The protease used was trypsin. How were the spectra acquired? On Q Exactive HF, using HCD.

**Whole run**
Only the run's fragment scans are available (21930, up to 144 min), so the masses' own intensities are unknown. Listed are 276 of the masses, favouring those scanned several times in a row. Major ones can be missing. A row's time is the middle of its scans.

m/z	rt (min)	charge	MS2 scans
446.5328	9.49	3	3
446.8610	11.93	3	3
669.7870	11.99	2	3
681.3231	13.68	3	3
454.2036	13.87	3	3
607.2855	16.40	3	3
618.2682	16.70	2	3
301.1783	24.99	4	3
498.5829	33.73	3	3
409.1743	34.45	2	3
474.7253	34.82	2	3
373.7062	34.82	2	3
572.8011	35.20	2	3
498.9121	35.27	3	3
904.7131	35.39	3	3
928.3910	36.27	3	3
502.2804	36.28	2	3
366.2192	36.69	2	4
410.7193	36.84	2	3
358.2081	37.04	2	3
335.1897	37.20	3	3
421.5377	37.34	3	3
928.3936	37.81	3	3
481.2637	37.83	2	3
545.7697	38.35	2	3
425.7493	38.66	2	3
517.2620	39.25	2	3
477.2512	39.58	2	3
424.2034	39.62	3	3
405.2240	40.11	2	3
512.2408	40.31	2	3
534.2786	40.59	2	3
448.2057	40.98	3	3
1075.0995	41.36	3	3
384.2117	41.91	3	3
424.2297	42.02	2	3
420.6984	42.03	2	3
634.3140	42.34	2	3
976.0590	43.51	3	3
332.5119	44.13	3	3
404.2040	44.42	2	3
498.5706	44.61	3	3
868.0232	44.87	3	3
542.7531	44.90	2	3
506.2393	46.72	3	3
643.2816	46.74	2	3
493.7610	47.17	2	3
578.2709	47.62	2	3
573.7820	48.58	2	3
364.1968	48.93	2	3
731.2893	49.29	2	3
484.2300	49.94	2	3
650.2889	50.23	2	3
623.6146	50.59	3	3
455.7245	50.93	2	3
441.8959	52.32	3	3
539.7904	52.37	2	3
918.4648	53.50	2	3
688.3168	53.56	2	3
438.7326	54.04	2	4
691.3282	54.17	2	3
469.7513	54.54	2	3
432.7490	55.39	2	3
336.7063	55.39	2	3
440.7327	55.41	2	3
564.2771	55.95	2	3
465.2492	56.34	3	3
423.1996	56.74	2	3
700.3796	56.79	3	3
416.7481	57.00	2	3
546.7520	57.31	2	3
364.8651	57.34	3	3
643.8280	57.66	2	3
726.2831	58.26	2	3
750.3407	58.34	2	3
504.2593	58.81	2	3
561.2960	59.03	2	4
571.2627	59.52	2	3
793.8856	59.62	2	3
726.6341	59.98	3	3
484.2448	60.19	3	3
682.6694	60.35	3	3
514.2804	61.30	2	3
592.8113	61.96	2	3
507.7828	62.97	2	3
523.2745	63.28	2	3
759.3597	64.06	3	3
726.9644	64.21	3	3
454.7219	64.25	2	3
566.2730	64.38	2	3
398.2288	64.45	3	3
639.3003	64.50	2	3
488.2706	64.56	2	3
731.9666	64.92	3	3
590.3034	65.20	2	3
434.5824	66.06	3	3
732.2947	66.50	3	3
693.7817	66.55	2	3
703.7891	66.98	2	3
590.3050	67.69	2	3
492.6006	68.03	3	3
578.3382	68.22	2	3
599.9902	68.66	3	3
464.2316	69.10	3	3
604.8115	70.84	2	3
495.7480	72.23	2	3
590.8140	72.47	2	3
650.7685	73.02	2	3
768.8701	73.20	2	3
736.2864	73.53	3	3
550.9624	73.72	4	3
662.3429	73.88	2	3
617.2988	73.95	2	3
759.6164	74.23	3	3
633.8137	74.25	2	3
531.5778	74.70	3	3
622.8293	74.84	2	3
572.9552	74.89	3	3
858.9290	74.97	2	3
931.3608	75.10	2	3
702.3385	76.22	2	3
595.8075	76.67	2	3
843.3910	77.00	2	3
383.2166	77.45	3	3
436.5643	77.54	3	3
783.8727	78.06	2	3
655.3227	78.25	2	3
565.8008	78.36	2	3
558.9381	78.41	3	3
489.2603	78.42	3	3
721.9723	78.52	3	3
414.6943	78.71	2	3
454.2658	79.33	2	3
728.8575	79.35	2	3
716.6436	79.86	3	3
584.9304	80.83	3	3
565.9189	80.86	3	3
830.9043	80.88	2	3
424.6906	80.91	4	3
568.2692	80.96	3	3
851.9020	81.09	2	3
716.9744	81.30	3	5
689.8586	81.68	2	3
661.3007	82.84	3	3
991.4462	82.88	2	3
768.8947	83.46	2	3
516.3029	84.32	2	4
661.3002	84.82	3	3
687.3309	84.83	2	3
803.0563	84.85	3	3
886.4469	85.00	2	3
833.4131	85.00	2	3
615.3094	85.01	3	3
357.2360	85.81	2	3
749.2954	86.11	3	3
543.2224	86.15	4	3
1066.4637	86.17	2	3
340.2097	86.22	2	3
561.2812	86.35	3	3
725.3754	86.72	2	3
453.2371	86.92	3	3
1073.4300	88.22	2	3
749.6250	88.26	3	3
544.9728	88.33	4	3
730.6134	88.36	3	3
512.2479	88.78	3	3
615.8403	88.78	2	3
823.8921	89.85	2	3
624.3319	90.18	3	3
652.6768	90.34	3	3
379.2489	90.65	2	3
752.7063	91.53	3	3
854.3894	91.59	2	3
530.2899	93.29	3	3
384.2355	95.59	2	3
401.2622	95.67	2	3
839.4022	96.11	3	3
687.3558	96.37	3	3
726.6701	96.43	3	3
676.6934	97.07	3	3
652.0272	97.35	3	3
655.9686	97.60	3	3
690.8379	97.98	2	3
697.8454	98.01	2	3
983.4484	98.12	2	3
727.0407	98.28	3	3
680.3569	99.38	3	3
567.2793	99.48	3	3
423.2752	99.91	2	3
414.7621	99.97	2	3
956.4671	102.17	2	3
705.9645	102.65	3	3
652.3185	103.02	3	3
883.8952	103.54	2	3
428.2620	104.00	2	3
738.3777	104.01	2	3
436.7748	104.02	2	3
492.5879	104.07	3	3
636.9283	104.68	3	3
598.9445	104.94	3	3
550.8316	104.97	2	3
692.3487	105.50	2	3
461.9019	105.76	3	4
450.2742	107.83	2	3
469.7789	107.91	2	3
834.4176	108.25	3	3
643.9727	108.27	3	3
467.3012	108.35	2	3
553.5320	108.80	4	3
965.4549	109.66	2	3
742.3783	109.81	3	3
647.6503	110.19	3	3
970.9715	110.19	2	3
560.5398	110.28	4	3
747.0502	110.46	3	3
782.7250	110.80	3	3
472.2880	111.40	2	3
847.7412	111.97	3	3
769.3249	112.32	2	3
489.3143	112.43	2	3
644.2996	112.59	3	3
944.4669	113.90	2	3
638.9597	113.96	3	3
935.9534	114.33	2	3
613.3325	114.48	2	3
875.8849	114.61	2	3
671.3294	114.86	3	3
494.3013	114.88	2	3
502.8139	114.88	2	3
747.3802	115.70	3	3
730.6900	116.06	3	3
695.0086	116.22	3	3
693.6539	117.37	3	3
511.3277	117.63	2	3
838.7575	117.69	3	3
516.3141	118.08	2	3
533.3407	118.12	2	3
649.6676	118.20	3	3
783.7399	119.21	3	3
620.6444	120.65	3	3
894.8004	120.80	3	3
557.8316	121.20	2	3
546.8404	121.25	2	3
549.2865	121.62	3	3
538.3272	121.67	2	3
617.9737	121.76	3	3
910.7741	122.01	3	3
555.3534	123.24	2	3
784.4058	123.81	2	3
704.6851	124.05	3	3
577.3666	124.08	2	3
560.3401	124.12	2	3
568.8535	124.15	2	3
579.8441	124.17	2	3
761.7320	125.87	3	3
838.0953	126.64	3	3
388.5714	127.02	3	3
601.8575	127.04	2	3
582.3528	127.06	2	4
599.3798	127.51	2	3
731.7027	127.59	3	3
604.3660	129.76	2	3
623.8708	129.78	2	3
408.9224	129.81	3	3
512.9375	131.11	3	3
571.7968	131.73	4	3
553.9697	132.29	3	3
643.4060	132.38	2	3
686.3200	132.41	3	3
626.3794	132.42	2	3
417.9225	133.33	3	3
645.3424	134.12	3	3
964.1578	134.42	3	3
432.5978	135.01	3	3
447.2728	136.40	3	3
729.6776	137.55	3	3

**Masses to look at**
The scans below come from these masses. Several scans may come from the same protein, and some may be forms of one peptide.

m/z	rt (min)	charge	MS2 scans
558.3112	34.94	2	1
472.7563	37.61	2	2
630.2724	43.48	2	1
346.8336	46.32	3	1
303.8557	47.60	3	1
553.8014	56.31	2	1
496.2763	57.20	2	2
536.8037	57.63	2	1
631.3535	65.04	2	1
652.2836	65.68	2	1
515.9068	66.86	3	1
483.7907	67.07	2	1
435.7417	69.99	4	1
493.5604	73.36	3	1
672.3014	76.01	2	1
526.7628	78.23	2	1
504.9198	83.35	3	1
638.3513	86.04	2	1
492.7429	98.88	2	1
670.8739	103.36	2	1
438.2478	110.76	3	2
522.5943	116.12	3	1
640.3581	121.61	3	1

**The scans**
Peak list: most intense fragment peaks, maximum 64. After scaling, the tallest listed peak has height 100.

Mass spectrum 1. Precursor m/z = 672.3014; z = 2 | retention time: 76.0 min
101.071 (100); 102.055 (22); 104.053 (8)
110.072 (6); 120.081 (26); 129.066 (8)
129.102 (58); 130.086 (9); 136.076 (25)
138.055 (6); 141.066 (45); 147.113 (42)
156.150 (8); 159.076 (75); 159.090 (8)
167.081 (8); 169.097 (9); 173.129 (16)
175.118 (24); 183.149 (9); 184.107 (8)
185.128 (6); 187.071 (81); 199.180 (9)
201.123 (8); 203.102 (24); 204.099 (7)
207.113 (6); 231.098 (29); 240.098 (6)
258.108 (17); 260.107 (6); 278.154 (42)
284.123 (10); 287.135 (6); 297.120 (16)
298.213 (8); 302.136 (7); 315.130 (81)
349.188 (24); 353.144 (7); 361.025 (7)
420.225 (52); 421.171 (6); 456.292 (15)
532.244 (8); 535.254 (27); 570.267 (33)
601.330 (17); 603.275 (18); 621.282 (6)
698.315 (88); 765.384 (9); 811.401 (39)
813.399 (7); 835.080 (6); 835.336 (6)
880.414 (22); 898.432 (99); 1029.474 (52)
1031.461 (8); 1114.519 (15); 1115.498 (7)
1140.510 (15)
Best hit: GEQMSIYDAAMK
Match confidence: very strong
Alternative assignments: nothing close
Peak assignments: Q immonium (101.071), y8 (898.432), y6 (698.315), b2 (187.071), b3 (315.130), a2 (159.076), y1-H2O (129.102), y4 (420.225), y9 (1029.474), y2 (278.154), y1 (147.113), y7 (811.401), y10-H2O 2+ (570.267), y5 (535.254), Y immonium (136.076), y3 (349.188), E immonium (102.055), int EQ (258.108), int SI-CO (173.129), b3-H2O (297.120), y10-NH3 (1140.510), y1-NH3 (130.086), int SI (201.123), M immonium (104.053), int EQ-H2O (240.098), int QM (260.107), int YDAA (421.171), a3 (287.135)

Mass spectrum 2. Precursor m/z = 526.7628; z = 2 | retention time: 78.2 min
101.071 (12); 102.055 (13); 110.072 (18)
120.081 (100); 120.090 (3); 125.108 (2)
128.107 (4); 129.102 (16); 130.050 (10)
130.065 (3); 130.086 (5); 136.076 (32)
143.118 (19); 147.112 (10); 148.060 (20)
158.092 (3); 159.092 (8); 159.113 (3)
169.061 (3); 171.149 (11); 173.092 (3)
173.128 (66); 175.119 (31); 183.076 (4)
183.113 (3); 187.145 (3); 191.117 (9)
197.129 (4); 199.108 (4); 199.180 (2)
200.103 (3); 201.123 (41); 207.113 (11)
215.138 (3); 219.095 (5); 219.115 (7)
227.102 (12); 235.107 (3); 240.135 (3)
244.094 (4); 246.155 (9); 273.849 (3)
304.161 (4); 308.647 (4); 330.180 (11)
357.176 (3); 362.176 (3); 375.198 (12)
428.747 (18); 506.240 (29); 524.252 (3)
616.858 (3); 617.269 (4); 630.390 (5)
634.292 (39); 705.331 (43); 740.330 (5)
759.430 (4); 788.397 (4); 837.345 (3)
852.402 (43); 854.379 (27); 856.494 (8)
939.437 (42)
Best hit: LSFAQMAER
Match confidence: very strong
Alternative assignments: nothing close
Peak assignments: F immonium (120.081), a2 (173.128), y7 (852.402), y6 (705.331), y8 (939.437), b2 (201.123), y5 (634.292), y1 (175.119), y4 (506.240), E immonium (102.055), y3 (375.198), Q immonium (101.071), int SF-CO (207.113), b3-H2O (330.180), int FA-CO (191.117), int FA (219.115), y5-NH3 (617.269), y5-H2O 2+ (308.647), y2 (304.161), int AQ (200.103), b2-H2O (183.113), y1-NH3 (158.092), int SF (235.107)

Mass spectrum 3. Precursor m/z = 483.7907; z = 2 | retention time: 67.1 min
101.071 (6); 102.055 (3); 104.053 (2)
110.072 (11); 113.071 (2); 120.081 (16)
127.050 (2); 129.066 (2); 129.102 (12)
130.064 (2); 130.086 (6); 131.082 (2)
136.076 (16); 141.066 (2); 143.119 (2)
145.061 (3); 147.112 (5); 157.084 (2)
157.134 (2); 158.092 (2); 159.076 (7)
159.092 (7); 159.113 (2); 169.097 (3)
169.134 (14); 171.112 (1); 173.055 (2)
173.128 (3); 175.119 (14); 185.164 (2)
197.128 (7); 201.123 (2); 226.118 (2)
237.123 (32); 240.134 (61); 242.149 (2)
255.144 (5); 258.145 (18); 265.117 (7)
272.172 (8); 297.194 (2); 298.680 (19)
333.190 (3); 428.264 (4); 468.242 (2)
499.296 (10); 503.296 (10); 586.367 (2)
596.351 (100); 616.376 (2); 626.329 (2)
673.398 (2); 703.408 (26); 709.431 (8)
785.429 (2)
Best hit: ASVLPAGVPR
Match confidence: very strong
Alternative assignments: nothing close
Peak assignments: b3-H2O (240.134), y6 2+ (298.680), b3 (258.145), int VP-CO (169.134), y1 (175.119), y5 (499.296), y2 (272.172), y7 (709.431), int VP (197.128), b2 (159.076), int AG-CO (101.071), y2-NH3 (255.144), y4 (428.264), int PA (169.097), y1-NH3 (158.092), int PAG (226.118), a2 (131.082), b2-H2O (141.066), int AG (129.066)

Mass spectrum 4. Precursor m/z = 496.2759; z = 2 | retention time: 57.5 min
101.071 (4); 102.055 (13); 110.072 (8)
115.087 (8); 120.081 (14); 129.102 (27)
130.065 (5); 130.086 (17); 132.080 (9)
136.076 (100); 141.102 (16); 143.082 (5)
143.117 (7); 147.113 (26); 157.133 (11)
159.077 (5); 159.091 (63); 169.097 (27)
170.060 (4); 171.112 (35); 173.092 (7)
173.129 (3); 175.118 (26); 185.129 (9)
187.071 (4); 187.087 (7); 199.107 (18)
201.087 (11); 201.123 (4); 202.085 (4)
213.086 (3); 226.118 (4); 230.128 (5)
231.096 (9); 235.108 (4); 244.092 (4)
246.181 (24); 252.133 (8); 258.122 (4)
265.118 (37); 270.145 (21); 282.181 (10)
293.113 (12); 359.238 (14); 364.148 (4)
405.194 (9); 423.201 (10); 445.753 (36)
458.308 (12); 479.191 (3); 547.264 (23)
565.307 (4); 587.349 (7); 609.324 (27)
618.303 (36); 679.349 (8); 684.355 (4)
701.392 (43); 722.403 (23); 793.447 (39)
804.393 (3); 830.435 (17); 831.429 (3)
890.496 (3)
Best hit: TPAIYAEVK
Match confidence: very strong
Alternative assignments: nothing close
Peak assignments: Y immonium (136.076), y7 (793.447), y8 2+ (445.753), a2 (171.112), y1-H2O (129.102), y5 (609.324), y1 (147.113), y2 (246.181), y6 (722.403), b3 (270.145), b2 (199.107), y1-NH3 (130.086), E immonium (102.055), int PAI (282.181), b3-H2O (252.133), int YAE (364.148), y8 (890.496)

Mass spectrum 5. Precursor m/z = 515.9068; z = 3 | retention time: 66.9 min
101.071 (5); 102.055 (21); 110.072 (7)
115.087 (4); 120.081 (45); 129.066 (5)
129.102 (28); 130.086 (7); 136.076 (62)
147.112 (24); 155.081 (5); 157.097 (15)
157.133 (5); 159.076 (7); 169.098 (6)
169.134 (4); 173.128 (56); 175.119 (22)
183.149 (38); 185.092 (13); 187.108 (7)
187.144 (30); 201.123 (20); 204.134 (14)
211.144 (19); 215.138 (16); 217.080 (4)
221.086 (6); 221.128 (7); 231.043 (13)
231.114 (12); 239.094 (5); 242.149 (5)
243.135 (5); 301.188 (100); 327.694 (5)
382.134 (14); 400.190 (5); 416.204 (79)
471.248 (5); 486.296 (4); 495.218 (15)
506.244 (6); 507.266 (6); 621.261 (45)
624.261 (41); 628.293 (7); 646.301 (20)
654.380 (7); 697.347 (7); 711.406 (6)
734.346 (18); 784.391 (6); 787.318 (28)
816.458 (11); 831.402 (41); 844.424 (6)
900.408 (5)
Best hit: DEHLEYLETDPGK
Match confidence: very strong
Alternative assignments: nothing close
Peak assignments: y3 (301.188), Y immonium (136.076), b5 (624.261), b6 (787.318), y1-H2O (129.102), y1 (147.112), E immonium (102.055), y6 (646.301), b4 (495.218), b3 (382.134), y2 (204.134), H immonium (110.072), y1-NH3 (130.086), y6-H2O (628.293), y2-NH3 (187.108), b7 (900.408), a2 (217.080)

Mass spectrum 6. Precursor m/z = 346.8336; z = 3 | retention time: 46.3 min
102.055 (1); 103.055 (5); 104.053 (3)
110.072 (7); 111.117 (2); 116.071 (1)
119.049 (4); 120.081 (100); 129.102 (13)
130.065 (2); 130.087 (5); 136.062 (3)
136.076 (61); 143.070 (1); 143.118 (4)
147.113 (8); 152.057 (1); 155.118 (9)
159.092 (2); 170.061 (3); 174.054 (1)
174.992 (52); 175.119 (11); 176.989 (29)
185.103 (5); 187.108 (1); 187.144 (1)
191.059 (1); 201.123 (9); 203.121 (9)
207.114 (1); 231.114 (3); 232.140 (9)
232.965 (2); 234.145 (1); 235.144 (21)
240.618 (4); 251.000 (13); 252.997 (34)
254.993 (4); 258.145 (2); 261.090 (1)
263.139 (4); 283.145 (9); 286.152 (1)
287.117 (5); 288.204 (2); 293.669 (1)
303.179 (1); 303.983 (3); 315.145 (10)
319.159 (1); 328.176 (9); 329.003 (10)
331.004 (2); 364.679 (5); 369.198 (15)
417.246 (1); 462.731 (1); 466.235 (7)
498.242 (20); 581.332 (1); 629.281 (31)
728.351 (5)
Best hit: FYVMEHGR
Match confidence: very strong
Alternative assignments: nothing close
Peak assignments: F immonium (120.081), Y immonium (136.076), y5 (629.281), int YV-CO (235.144), y4 (498.242), y3 (369.198), y1 (175.119), y5 2+ (315.145), y2 (232.140), int VM-CO (203.121), a2 (283.145), H immonium (110.072), y3 2+ (185.103), y6 2+ (364.679), y6 (728.351), y4-H2O 2+ (240.618), int YV (263.139), int VM (231.114), M immonium (104.053), int ME (261.090), E immonium (102.055)

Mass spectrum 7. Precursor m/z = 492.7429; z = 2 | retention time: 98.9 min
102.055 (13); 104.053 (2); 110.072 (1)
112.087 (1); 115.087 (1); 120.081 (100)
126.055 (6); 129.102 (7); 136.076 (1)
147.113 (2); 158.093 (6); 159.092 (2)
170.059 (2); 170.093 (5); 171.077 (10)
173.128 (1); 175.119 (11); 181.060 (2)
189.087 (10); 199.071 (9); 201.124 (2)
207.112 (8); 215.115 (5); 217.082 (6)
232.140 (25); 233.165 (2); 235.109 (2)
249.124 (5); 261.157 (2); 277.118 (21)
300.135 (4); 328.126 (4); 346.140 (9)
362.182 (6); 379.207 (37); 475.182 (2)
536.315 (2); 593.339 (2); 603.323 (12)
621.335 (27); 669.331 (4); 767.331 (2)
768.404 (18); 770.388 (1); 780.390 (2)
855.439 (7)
Best hit: ESFELFGR
Match confidence: very strong
Alternative assignments: nothing close
Peak assignments: F immonium (120.081), y3 (379.207), y5 (621.335), y2 (232.140), int FE (277.118), y6 (768.404), a1 (102.055), y5-H2O (603.323), y1 (175.119), a2 (189.087), b2-H2O (199.071), b3-H2O (346.140), int SF-CO (207.112), y7 (855.439), y3-NH3 (362.182), b2 (217.082), y1-NH3 (158.093), y2-NH3 (215.115), int FE-CO (249.124), b4-H2O (475.182), int SF (235.109), R-NH3 immonium (112.087)

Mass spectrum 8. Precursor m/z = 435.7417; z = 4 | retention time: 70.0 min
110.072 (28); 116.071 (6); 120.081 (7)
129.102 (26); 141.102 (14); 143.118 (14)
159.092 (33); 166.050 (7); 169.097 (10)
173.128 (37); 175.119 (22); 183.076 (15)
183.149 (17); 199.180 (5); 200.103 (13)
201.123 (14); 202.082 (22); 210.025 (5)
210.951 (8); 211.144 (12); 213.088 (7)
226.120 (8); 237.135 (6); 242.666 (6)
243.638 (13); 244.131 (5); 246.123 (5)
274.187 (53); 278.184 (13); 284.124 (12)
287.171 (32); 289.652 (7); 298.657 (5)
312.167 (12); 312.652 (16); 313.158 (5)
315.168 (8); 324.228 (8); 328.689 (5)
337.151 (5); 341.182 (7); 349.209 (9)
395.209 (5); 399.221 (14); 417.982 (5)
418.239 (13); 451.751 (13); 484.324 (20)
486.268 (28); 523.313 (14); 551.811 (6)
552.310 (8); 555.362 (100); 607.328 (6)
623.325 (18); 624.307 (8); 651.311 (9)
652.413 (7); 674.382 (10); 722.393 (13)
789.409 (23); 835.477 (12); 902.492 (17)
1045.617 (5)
Best hit: APDKPADPIIVHPDVR
Match confidence: very strong
Alternative assignments: nothing close
Peak assignments: y2 (274.187), H immonium (110.072), y4 (486.268), y1 (175.119), y5 (623.325), a2 (141.102), y9 2+ (523.313), y4 2+ (243.638), y6 (722.393), y7 2+ (418.239), y5 2+ (312.167), b3 (284.124), y7 (835.477), b2 (169.097), y9 3+ (349.209), int PII (324.228), int PDK (341.182), y15 4+ (417.982), y9 (1045.617)

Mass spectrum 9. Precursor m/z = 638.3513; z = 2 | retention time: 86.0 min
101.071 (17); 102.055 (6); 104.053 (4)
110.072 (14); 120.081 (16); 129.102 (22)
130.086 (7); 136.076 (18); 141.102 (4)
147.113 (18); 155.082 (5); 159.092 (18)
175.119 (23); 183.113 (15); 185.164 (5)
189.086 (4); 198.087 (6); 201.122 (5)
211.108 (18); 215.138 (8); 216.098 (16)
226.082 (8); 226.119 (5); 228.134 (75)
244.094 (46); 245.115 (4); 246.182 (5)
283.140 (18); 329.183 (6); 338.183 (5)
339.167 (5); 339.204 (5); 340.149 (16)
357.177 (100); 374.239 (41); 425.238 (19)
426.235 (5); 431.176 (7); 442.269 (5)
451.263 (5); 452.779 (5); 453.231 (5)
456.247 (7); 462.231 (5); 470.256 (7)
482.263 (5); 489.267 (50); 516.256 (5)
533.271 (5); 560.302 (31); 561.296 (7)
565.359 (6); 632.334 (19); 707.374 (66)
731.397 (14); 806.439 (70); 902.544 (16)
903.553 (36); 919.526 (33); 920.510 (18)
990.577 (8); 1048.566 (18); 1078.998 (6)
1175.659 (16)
Best hit: INEIVFAN(+0.98)GAVK
Match confidence: very strong
Alternative assignments: nothing close
Peak assignments: b3 (357.177), b2 (228.134), y8 (806.439), y7 (707.374), y5 (489.267), int NE (244.094), y4 (374.239), y9 (919.526), y6 (560.302), y1-H2O (129.102), b2-NH3 (211.108), y10 (1048.566), y1 (147.113), b3-NH3 (340.149), F immonium (120.081), int NE-CO (216.098), int NE-H2O (226.082), b4 (470.256), y1-NH3 (130.086), int NEIV (456.247), E immonium (102.055), a3 (329.183), a4 (442.269), y2 (246.182), b4-NH3 (453.231), b3-H2O (339.167)

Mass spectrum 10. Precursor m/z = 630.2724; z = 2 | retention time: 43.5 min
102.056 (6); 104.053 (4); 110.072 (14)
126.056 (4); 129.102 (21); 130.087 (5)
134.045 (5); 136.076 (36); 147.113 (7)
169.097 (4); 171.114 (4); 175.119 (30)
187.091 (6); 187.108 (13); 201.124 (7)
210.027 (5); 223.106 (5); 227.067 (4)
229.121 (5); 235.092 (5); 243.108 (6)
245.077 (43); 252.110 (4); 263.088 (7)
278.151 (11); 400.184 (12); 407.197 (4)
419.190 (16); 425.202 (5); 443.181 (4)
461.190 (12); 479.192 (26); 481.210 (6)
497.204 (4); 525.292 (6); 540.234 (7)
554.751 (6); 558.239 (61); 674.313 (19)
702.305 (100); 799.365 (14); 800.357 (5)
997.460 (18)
Best hit: MMRPGEPPTED
Match confidence: very strong
Alternative assignments: nothing close
Peak assignments: b6 (702.305), y5 (558.239), b2-H2O (245.077), a6 (674.313), b9 (997.460), b3 (419.190), b7 (799.365), b7 2+ (400.184), y4 (461.190), y5-H2O (540.234), b2 (263.088), E immonium (102.056), b10-H2O 2+ (554.751), int EPPT (425.202), a2 (235.092), y1 (134.045), y4-H2O (443.181), M immonium (104.053)

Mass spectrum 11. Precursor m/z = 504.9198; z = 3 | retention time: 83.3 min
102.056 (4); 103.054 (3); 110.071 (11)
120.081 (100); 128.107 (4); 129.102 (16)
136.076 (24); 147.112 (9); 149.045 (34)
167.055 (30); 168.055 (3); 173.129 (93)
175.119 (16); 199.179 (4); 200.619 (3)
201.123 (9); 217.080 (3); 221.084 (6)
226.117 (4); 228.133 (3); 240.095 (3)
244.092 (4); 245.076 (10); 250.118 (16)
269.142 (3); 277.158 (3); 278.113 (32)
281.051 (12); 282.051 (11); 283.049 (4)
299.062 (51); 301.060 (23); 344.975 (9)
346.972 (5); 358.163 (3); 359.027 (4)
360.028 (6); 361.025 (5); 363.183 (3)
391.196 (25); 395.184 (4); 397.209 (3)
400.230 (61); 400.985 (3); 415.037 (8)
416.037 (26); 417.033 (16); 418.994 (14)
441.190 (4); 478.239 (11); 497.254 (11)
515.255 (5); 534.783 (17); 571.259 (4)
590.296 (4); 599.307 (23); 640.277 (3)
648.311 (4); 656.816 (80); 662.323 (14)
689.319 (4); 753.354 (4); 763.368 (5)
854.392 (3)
Best hit: SIDEIYFEANRR
Match confidence: moderate
Alternative assignments: nothing close
Peak assignments: F immonium (120.081), a2 (173.129), y10 2+ (656.816), Y immonium (136.076), y9 2+ (599.307), y8 2+ (534.783), y1 (175.119), y7 2+ (478.239), int DE (245.076), b2 (201.123), y9-H2O 2+ (590.296), E immonium (102.056), y10-NH3 2+ (648.311), int DE-CO (217.080), int IDE (358.163)

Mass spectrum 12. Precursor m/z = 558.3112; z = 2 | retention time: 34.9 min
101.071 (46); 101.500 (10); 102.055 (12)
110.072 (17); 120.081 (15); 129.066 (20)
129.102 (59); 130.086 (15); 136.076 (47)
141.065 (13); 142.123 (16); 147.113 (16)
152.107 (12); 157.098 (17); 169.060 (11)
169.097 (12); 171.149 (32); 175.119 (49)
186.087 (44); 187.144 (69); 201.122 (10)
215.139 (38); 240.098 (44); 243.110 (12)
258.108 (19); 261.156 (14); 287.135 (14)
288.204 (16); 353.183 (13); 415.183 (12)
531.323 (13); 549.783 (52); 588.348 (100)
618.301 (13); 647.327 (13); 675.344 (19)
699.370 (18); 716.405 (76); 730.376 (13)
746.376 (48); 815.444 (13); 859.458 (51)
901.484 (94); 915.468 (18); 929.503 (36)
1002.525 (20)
Best hit: LTGQQGSGVLR
Match confidence: very strong
Alternative assignments: nothing close
Peak assignments: y6 (588.348), y9 (901.484), y7 (716.405), a2 (187.144), y1 (175.119), Q immonium (101.071), b2 (215.139), y10 (1002.525), y7-NH3 (699.370), y2 (288.204), int TGQ (287.135), y5 (531.323)

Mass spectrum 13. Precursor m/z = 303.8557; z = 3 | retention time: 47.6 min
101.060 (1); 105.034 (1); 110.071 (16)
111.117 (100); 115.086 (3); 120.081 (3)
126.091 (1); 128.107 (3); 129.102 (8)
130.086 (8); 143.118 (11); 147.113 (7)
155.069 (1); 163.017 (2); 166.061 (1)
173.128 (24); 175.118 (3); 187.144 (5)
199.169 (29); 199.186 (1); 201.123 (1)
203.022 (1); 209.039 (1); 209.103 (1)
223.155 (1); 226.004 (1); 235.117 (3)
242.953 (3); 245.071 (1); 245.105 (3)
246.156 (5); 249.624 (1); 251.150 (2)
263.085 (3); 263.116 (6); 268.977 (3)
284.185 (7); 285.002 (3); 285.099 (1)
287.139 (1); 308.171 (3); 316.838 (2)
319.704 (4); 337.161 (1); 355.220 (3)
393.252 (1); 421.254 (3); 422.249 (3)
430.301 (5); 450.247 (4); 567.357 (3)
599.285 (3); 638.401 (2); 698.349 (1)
Best hit: SLAAHGLIK
Match confidence: very strong
Alternative assignments: nothing close
Peak assignments: a2 (173.128), H immonium (110.071), y1-H2O (129.102), y1-NH3 (130.086), y5 2+ (284.185), y1 (147.113), y3 2+ (187.144), y4 (430.301), y6 2+ (319.704), y5 (567.357), y7 2+ (355.220), int HGL (308.171), int HGLI (421.254), y6 (638.401), int AAHG (337.161), b2 (201.123)

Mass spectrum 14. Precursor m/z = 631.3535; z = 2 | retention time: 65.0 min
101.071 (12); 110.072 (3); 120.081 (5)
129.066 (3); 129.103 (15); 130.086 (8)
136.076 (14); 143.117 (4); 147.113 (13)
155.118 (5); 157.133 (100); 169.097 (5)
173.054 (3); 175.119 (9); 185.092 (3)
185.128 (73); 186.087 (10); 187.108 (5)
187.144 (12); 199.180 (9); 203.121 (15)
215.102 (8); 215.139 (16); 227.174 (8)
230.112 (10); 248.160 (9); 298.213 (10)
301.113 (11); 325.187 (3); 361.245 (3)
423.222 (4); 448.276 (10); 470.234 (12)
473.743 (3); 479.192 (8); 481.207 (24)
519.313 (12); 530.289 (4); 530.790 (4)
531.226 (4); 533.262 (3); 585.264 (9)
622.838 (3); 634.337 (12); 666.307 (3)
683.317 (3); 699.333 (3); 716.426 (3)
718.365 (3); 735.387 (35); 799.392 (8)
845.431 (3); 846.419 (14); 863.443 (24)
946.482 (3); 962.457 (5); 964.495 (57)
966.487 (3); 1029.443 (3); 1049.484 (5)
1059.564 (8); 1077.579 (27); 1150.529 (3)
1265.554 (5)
Best hit: AILTQTDASLTK
Match confidence: very strong
Alternative assignments: nothing close
Peak assignments: a2 (157.133), b2 (185.128), y9 (964.495), y7 (735.387), y10 (1077.579), y8 (863.443), int LT (215.139), y1-H2O (129.103), y8-NH3 (846.419), y1 (147.113), int LT-CO (187.144), Q immonium (101.071), y5 (519.313), y6 (634.337), b3 (298.213), y4 (448.276), int TQ (230.112), int IL-CO (199.180), y2 (248.160), y10-H2O (1059.564), y1-NH3 (130.086), int IL (227.174), y10-H2O 2+ isotope (530.790), y8-H2O 2+ (423.222), y10-H2O 2+ (530.289), y9-H2O (946.482), y9-H2O 2+ (473.743), y8-H2O (845.431), prec-NH3 2+ (622.838), y3 (361.245), y7-NH3 (718.365)

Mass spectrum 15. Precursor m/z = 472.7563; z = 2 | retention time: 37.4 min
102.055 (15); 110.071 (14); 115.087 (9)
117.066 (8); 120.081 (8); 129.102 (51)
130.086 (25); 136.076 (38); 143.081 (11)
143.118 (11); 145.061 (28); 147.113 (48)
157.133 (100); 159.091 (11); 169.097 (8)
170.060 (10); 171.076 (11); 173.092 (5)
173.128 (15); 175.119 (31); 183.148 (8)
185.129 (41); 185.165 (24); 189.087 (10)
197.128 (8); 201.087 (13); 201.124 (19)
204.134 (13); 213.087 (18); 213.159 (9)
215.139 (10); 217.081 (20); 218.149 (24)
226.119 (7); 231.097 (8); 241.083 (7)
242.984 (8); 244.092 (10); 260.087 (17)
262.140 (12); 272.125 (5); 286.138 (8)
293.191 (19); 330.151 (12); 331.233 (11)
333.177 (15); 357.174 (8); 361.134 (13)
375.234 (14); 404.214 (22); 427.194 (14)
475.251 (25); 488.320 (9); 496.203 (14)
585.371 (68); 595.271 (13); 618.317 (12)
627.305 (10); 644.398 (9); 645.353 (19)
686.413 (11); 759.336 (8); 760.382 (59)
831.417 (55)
Best hit: IADGLAAADK
Match confidence: very strong
Alternative assignments: nothing close
Peak assignments: a2 (157.133), y8 (760.382), y9 (831.417), y1-H2O (129.102), y1 (147.113), b2 (185.129), y1-NH3 (130.086), y5 (475.251), y4 (404.214), y7 (645.353), y3 (333.177), y2 (262.140), int ADG (244.092), b4 (357.174), int DGL (286.138)

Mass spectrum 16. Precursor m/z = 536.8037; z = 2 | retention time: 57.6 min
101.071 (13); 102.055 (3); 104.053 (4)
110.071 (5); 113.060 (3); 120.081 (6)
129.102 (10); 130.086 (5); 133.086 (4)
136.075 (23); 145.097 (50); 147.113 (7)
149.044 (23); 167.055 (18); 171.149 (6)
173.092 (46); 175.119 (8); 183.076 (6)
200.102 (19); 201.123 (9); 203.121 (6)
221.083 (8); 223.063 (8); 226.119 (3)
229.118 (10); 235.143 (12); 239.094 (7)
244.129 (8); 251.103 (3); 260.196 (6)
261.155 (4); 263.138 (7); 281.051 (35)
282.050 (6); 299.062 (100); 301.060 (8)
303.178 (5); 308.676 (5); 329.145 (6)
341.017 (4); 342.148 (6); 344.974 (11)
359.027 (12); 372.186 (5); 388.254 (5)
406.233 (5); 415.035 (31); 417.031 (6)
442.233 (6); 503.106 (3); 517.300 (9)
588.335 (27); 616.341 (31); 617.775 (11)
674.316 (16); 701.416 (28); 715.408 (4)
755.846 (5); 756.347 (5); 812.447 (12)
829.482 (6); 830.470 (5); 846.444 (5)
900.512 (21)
Best hit: no peptide assigned

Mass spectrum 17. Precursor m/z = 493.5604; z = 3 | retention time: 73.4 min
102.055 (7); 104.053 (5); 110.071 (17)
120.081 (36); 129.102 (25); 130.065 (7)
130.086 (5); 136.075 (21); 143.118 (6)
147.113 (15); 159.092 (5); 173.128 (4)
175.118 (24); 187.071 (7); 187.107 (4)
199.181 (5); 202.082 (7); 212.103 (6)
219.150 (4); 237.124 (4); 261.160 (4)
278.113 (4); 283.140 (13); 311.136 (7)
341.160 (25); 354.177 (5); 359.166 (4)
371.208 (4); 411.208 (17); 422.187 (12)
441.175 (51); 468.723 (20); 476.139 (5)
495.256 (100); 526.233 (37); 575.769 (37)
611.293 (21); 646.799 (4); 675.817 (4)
Best hit: EGAAVDDFMRPDR
Match confidence: very strong
Alternative assignments: nothing close
Peak assignments: y9 2+ (575.769), y8 2+ (526.233), F immonium (120.081), y1 (175.118), y10 2+ (611.293), y7 2+ (468.723), y6 2+ (411.208), b4-H2O (311.136), a1 (102.055), b2 (187.071), M immonium (104.053), y11 2+ (646.799)

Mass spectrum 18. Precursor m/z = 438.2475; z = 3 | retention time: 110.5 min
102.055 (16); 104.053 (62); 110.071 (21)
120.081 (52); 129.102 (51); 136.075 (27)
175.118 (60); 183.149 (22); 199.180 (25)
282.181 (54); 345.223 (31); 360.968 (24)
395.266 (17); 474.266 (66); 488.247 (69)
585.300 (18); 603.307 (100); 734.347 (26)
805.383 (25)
Best hit: LIAPIAMEEGLR
Match confidence: very strong
Alternative assignments: nothing close
Peak assignments: y5 (603.307), y4 (474.266), M immonium (104.053), y1 (175.118), int IAP (282.181), y3 (345.223), y6 (734.347), y7 (805.383), a2 (199.180), y5-H2O (585.300), b4 (395.266), E immonium (102.055)

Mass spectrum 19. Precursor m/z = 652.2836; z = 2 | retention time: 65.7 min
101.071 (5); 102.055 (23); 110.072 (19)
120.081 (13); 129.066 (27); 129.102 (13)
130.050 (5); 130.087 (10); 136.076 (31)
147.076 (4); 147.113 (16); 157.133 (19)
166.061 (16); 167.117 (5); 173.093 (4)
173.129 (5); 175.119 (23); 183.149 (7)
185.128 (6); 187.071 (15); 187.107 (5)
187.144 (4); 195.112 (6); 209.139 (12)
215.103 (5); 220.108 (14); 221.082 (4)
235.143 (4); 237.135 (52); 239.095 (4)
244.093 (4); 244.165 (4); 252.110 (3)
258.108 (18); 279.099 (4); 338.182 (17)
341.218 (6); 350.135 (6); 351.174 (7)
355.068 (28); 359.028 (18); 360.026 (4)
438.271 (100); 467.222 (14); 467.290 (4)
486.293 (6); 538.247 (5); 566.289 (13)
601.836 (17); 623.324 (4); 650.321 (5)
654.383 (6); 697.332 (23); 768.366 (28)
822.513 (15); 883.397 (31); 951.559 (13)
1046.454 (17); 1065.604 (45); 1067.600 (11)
Best hit: AGEYDAMVEYR
Match confidence: very strong
Alternative assignments: nothing close
Peak assignments: Y immonium (136.076), y7 (883.397), y6 (768.366), b2 (129.066), y5 (697.332), E immonium (102.055), y1 (175.119), b3 (258.108), y2 (338.182), y8 (1046.454), y3 (467.222), y4 (566.289), int GEY (350.135), a2 (101.071)

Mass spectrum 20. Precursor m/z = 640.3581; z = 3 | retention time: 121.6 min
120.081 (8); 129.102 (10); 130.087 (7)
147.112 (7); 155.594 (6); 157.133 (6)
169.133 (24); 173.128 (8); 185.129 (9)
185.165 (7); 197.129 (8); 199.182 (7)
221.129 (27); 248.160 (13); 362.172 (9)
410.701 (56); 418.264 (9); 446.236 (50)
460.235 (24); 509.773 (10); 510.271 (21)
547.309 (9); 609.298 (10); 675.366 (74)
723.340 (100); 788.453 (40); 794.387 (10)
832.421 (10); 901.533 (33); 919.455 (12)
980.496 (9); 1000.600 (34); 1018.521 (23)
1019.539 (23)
Best hit: SQ(+0.98)AHALNPVVLIGAEGLTK
Match confidence: strong
Alternative assignments: SQAHALN(+0.98)PVVLIGAEGLTK (very weak)
Peak assignments (best match): b7 (723.340), y7 (675.366), b8 2+ (410.701), y8 (788.453), y10 (1000.600), y9 (901.533), int PV-CO (169.133), b9 2+ (460.235), b10 (1018.521), y2 (248.160), b9 (919.455), b6 (609.298), b10 2+ (509.773), y1-H2O (129.102), y5 (547.309), y4 (418.264), b7 2+ (362.172), int AL (185.129), int PV (197.129), y1 (147.112), y1-NH3 (130.087), int AL-CO (157.133)

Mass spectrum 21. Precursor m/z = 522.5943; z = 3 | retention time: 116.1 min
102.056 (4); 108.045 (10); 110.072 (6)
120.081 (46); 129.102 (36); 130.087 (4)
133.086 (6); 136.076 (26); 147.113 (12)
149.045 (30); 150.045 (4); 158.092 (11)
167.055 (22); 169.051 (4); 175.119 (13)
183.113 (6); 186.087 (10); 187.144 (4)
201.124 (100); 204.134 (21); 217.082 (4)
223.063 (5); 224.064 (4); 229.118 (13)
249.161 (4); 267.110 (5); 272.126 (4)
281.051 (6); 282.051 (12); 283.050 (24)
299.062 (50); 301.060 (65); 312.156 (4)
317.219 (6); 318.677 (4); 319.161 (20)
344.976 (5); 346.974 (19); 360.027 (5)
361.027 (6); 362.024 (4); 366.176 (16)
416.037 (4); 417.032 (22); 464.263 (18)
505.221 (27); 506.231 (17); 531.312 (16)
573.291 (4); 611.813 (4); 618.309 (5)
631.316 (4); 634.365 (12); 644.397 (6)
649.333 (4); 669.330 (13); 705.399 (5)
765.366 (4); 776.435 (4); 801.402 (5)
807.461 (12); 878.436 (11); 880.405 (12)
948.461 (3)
Best hit: DLDTLKDFIGEN(+0.98)GK
Match confidence: very strong
Alternative assignments: nothing close
Peak assignments: a2 (201.124), F immonium (120.081), y1-H2O (129.102), y5 (505.221), y2 (204.134), y3 (319.161), y12 2+ (669.330), b2 (229.118), y1 (147.113), y8 (880.405), y6 (618.309), b7 (801.402), E immonium (102.056), y7 (765.366), y1-NH3 (130.087), y11 2+ (611.813), b8 (948.461)

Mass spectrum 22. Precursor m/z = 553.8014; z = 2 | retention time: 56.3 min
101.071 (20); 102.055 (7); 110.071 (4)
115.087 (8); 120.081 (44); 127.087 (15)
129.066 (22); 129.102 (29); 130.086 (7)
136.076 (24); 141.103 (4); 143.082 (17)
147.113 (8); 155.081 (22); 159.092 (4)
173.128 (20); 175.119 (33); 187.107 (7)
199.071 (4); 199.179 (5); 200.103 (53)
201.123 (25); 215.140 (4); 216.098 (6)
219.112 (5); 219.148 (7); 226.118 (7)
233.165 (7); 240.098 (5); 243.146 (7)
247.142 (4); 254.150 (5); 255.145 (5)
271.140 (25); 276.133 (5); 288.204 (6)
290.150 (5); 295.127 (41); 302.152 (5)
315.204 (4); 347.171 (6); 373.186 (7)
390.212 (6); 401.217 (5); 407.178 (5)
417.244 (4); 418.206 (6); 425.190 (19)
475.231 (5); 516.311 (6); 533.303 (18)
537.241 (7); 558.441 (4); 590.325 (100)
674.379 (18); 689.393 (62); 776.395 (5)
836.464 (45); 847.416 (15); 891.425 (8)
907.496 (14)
Best hit: GAAAFVGGTVTR
Match confidence: very strong
Alternative assignments: nothing close
Peak assignments: y6 (590.325), y7 (689.393), b3 (200.103), y8 (836.464), F immonium (120.081), y1 (175.119), b4 (271.140), int TV (201.123), b2 (129.066), int TV-CO (173.128), a2 (101.071), y5 (533.303), int AA (143.082), y9 (907.496), int AA-CO (115.087), a4 (243.146), int FV-CO (219.148), a5 (390.212), b5 (418.206), int AF (219.112), int AAF (290.150), int FV (247.142)
Likely interfering peptide: NTDEMVELR [z=2] - b2 (216.098), y2 (288.204), y3 (417.244), y4 (516.311), y6 (776.395), y7 (891.425)

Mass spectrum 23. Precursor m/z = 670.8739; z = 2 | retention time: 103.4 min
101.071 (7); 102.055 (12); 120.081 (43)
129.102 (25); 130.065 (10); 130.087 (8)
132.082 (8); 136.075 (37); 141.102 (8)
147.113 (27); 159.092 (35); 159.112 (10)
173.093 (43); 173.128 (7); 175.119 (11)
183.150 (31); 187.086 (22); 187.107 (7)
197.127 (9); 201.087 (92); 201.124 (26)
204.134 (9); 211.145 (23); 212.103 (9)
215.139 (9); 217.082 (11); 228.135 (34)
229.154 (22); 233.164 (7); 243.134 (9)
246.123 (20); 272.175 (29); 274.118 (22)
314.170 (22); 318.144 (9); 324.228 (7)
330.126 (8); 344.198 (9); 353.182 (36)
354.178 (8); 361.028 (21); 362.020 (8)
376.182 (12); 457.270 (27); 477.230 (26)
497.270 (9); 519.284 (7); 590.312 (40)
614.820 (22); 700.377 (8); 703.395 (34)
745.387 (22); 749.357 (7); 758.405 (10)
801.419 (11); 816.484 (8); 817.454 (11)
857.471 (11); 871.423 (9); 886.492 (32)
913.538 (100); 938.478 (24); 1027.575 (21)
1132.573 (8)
Best hit: AEINPLILTGDGK
Match confidence: very strong
Alternative assignments: nothing close
Peak assignments: y9 (913.538), b2 (201.087), a2 (173.093), y6 (590.312), y7 (703.395), y9 2+ (457.270), y1 (147.113), y5 (477.230), y1-H2O (129.102), b3 (314.170), y10 (1027.575), y4 (376.182), E immonium (102.055), y2 (204.134), y8 (816.484), y1-NH3 (130.087), int PLI (324.228), y2-NH3 (187.107)

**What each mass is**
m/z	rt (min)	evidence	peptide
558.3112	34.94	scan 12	LTGQQGSGVLR
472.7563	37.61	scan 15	IADGLAAADK
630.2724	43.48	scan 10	MMRPGEPPTED
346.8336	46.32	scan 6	FYVMEHGR
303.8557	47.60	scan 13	SLAAHGLIK
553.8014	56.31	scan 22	GAAAFVGGTVTR
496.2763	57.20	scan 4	TPAIYAEVK
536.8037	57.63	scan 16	unknown
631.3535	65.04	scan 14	AILTQTDASLTK
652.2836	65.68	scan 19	AGEYDAMVEYR
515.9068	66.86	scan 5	DEHLEYLETDPGK
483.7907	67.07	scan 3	ASVLPAGVPR
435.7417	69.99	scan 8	APDKPADPIIVHPDVR
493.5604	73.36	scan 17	EGAAVDDFMRPDR
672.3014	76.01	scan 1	GEQMSIYDAAMK
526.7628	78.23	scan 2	LSFAQMAER
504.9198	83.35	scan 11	SIDEIYFEANRR (uncertain)
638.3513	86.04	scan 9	INEIVFAN(+0.98)GAVK
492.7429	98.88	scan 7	ESFELFGR
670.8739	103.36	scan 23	AEINPLILTGDGK
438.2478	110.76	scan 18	LIAPIAMEEGLR
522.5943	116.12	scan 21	DLDTLKDFIGEN(+0.98)GK
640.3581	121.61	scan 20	SQ(+0.98)AHALNPVVLIGAEGLTK (site uncertain)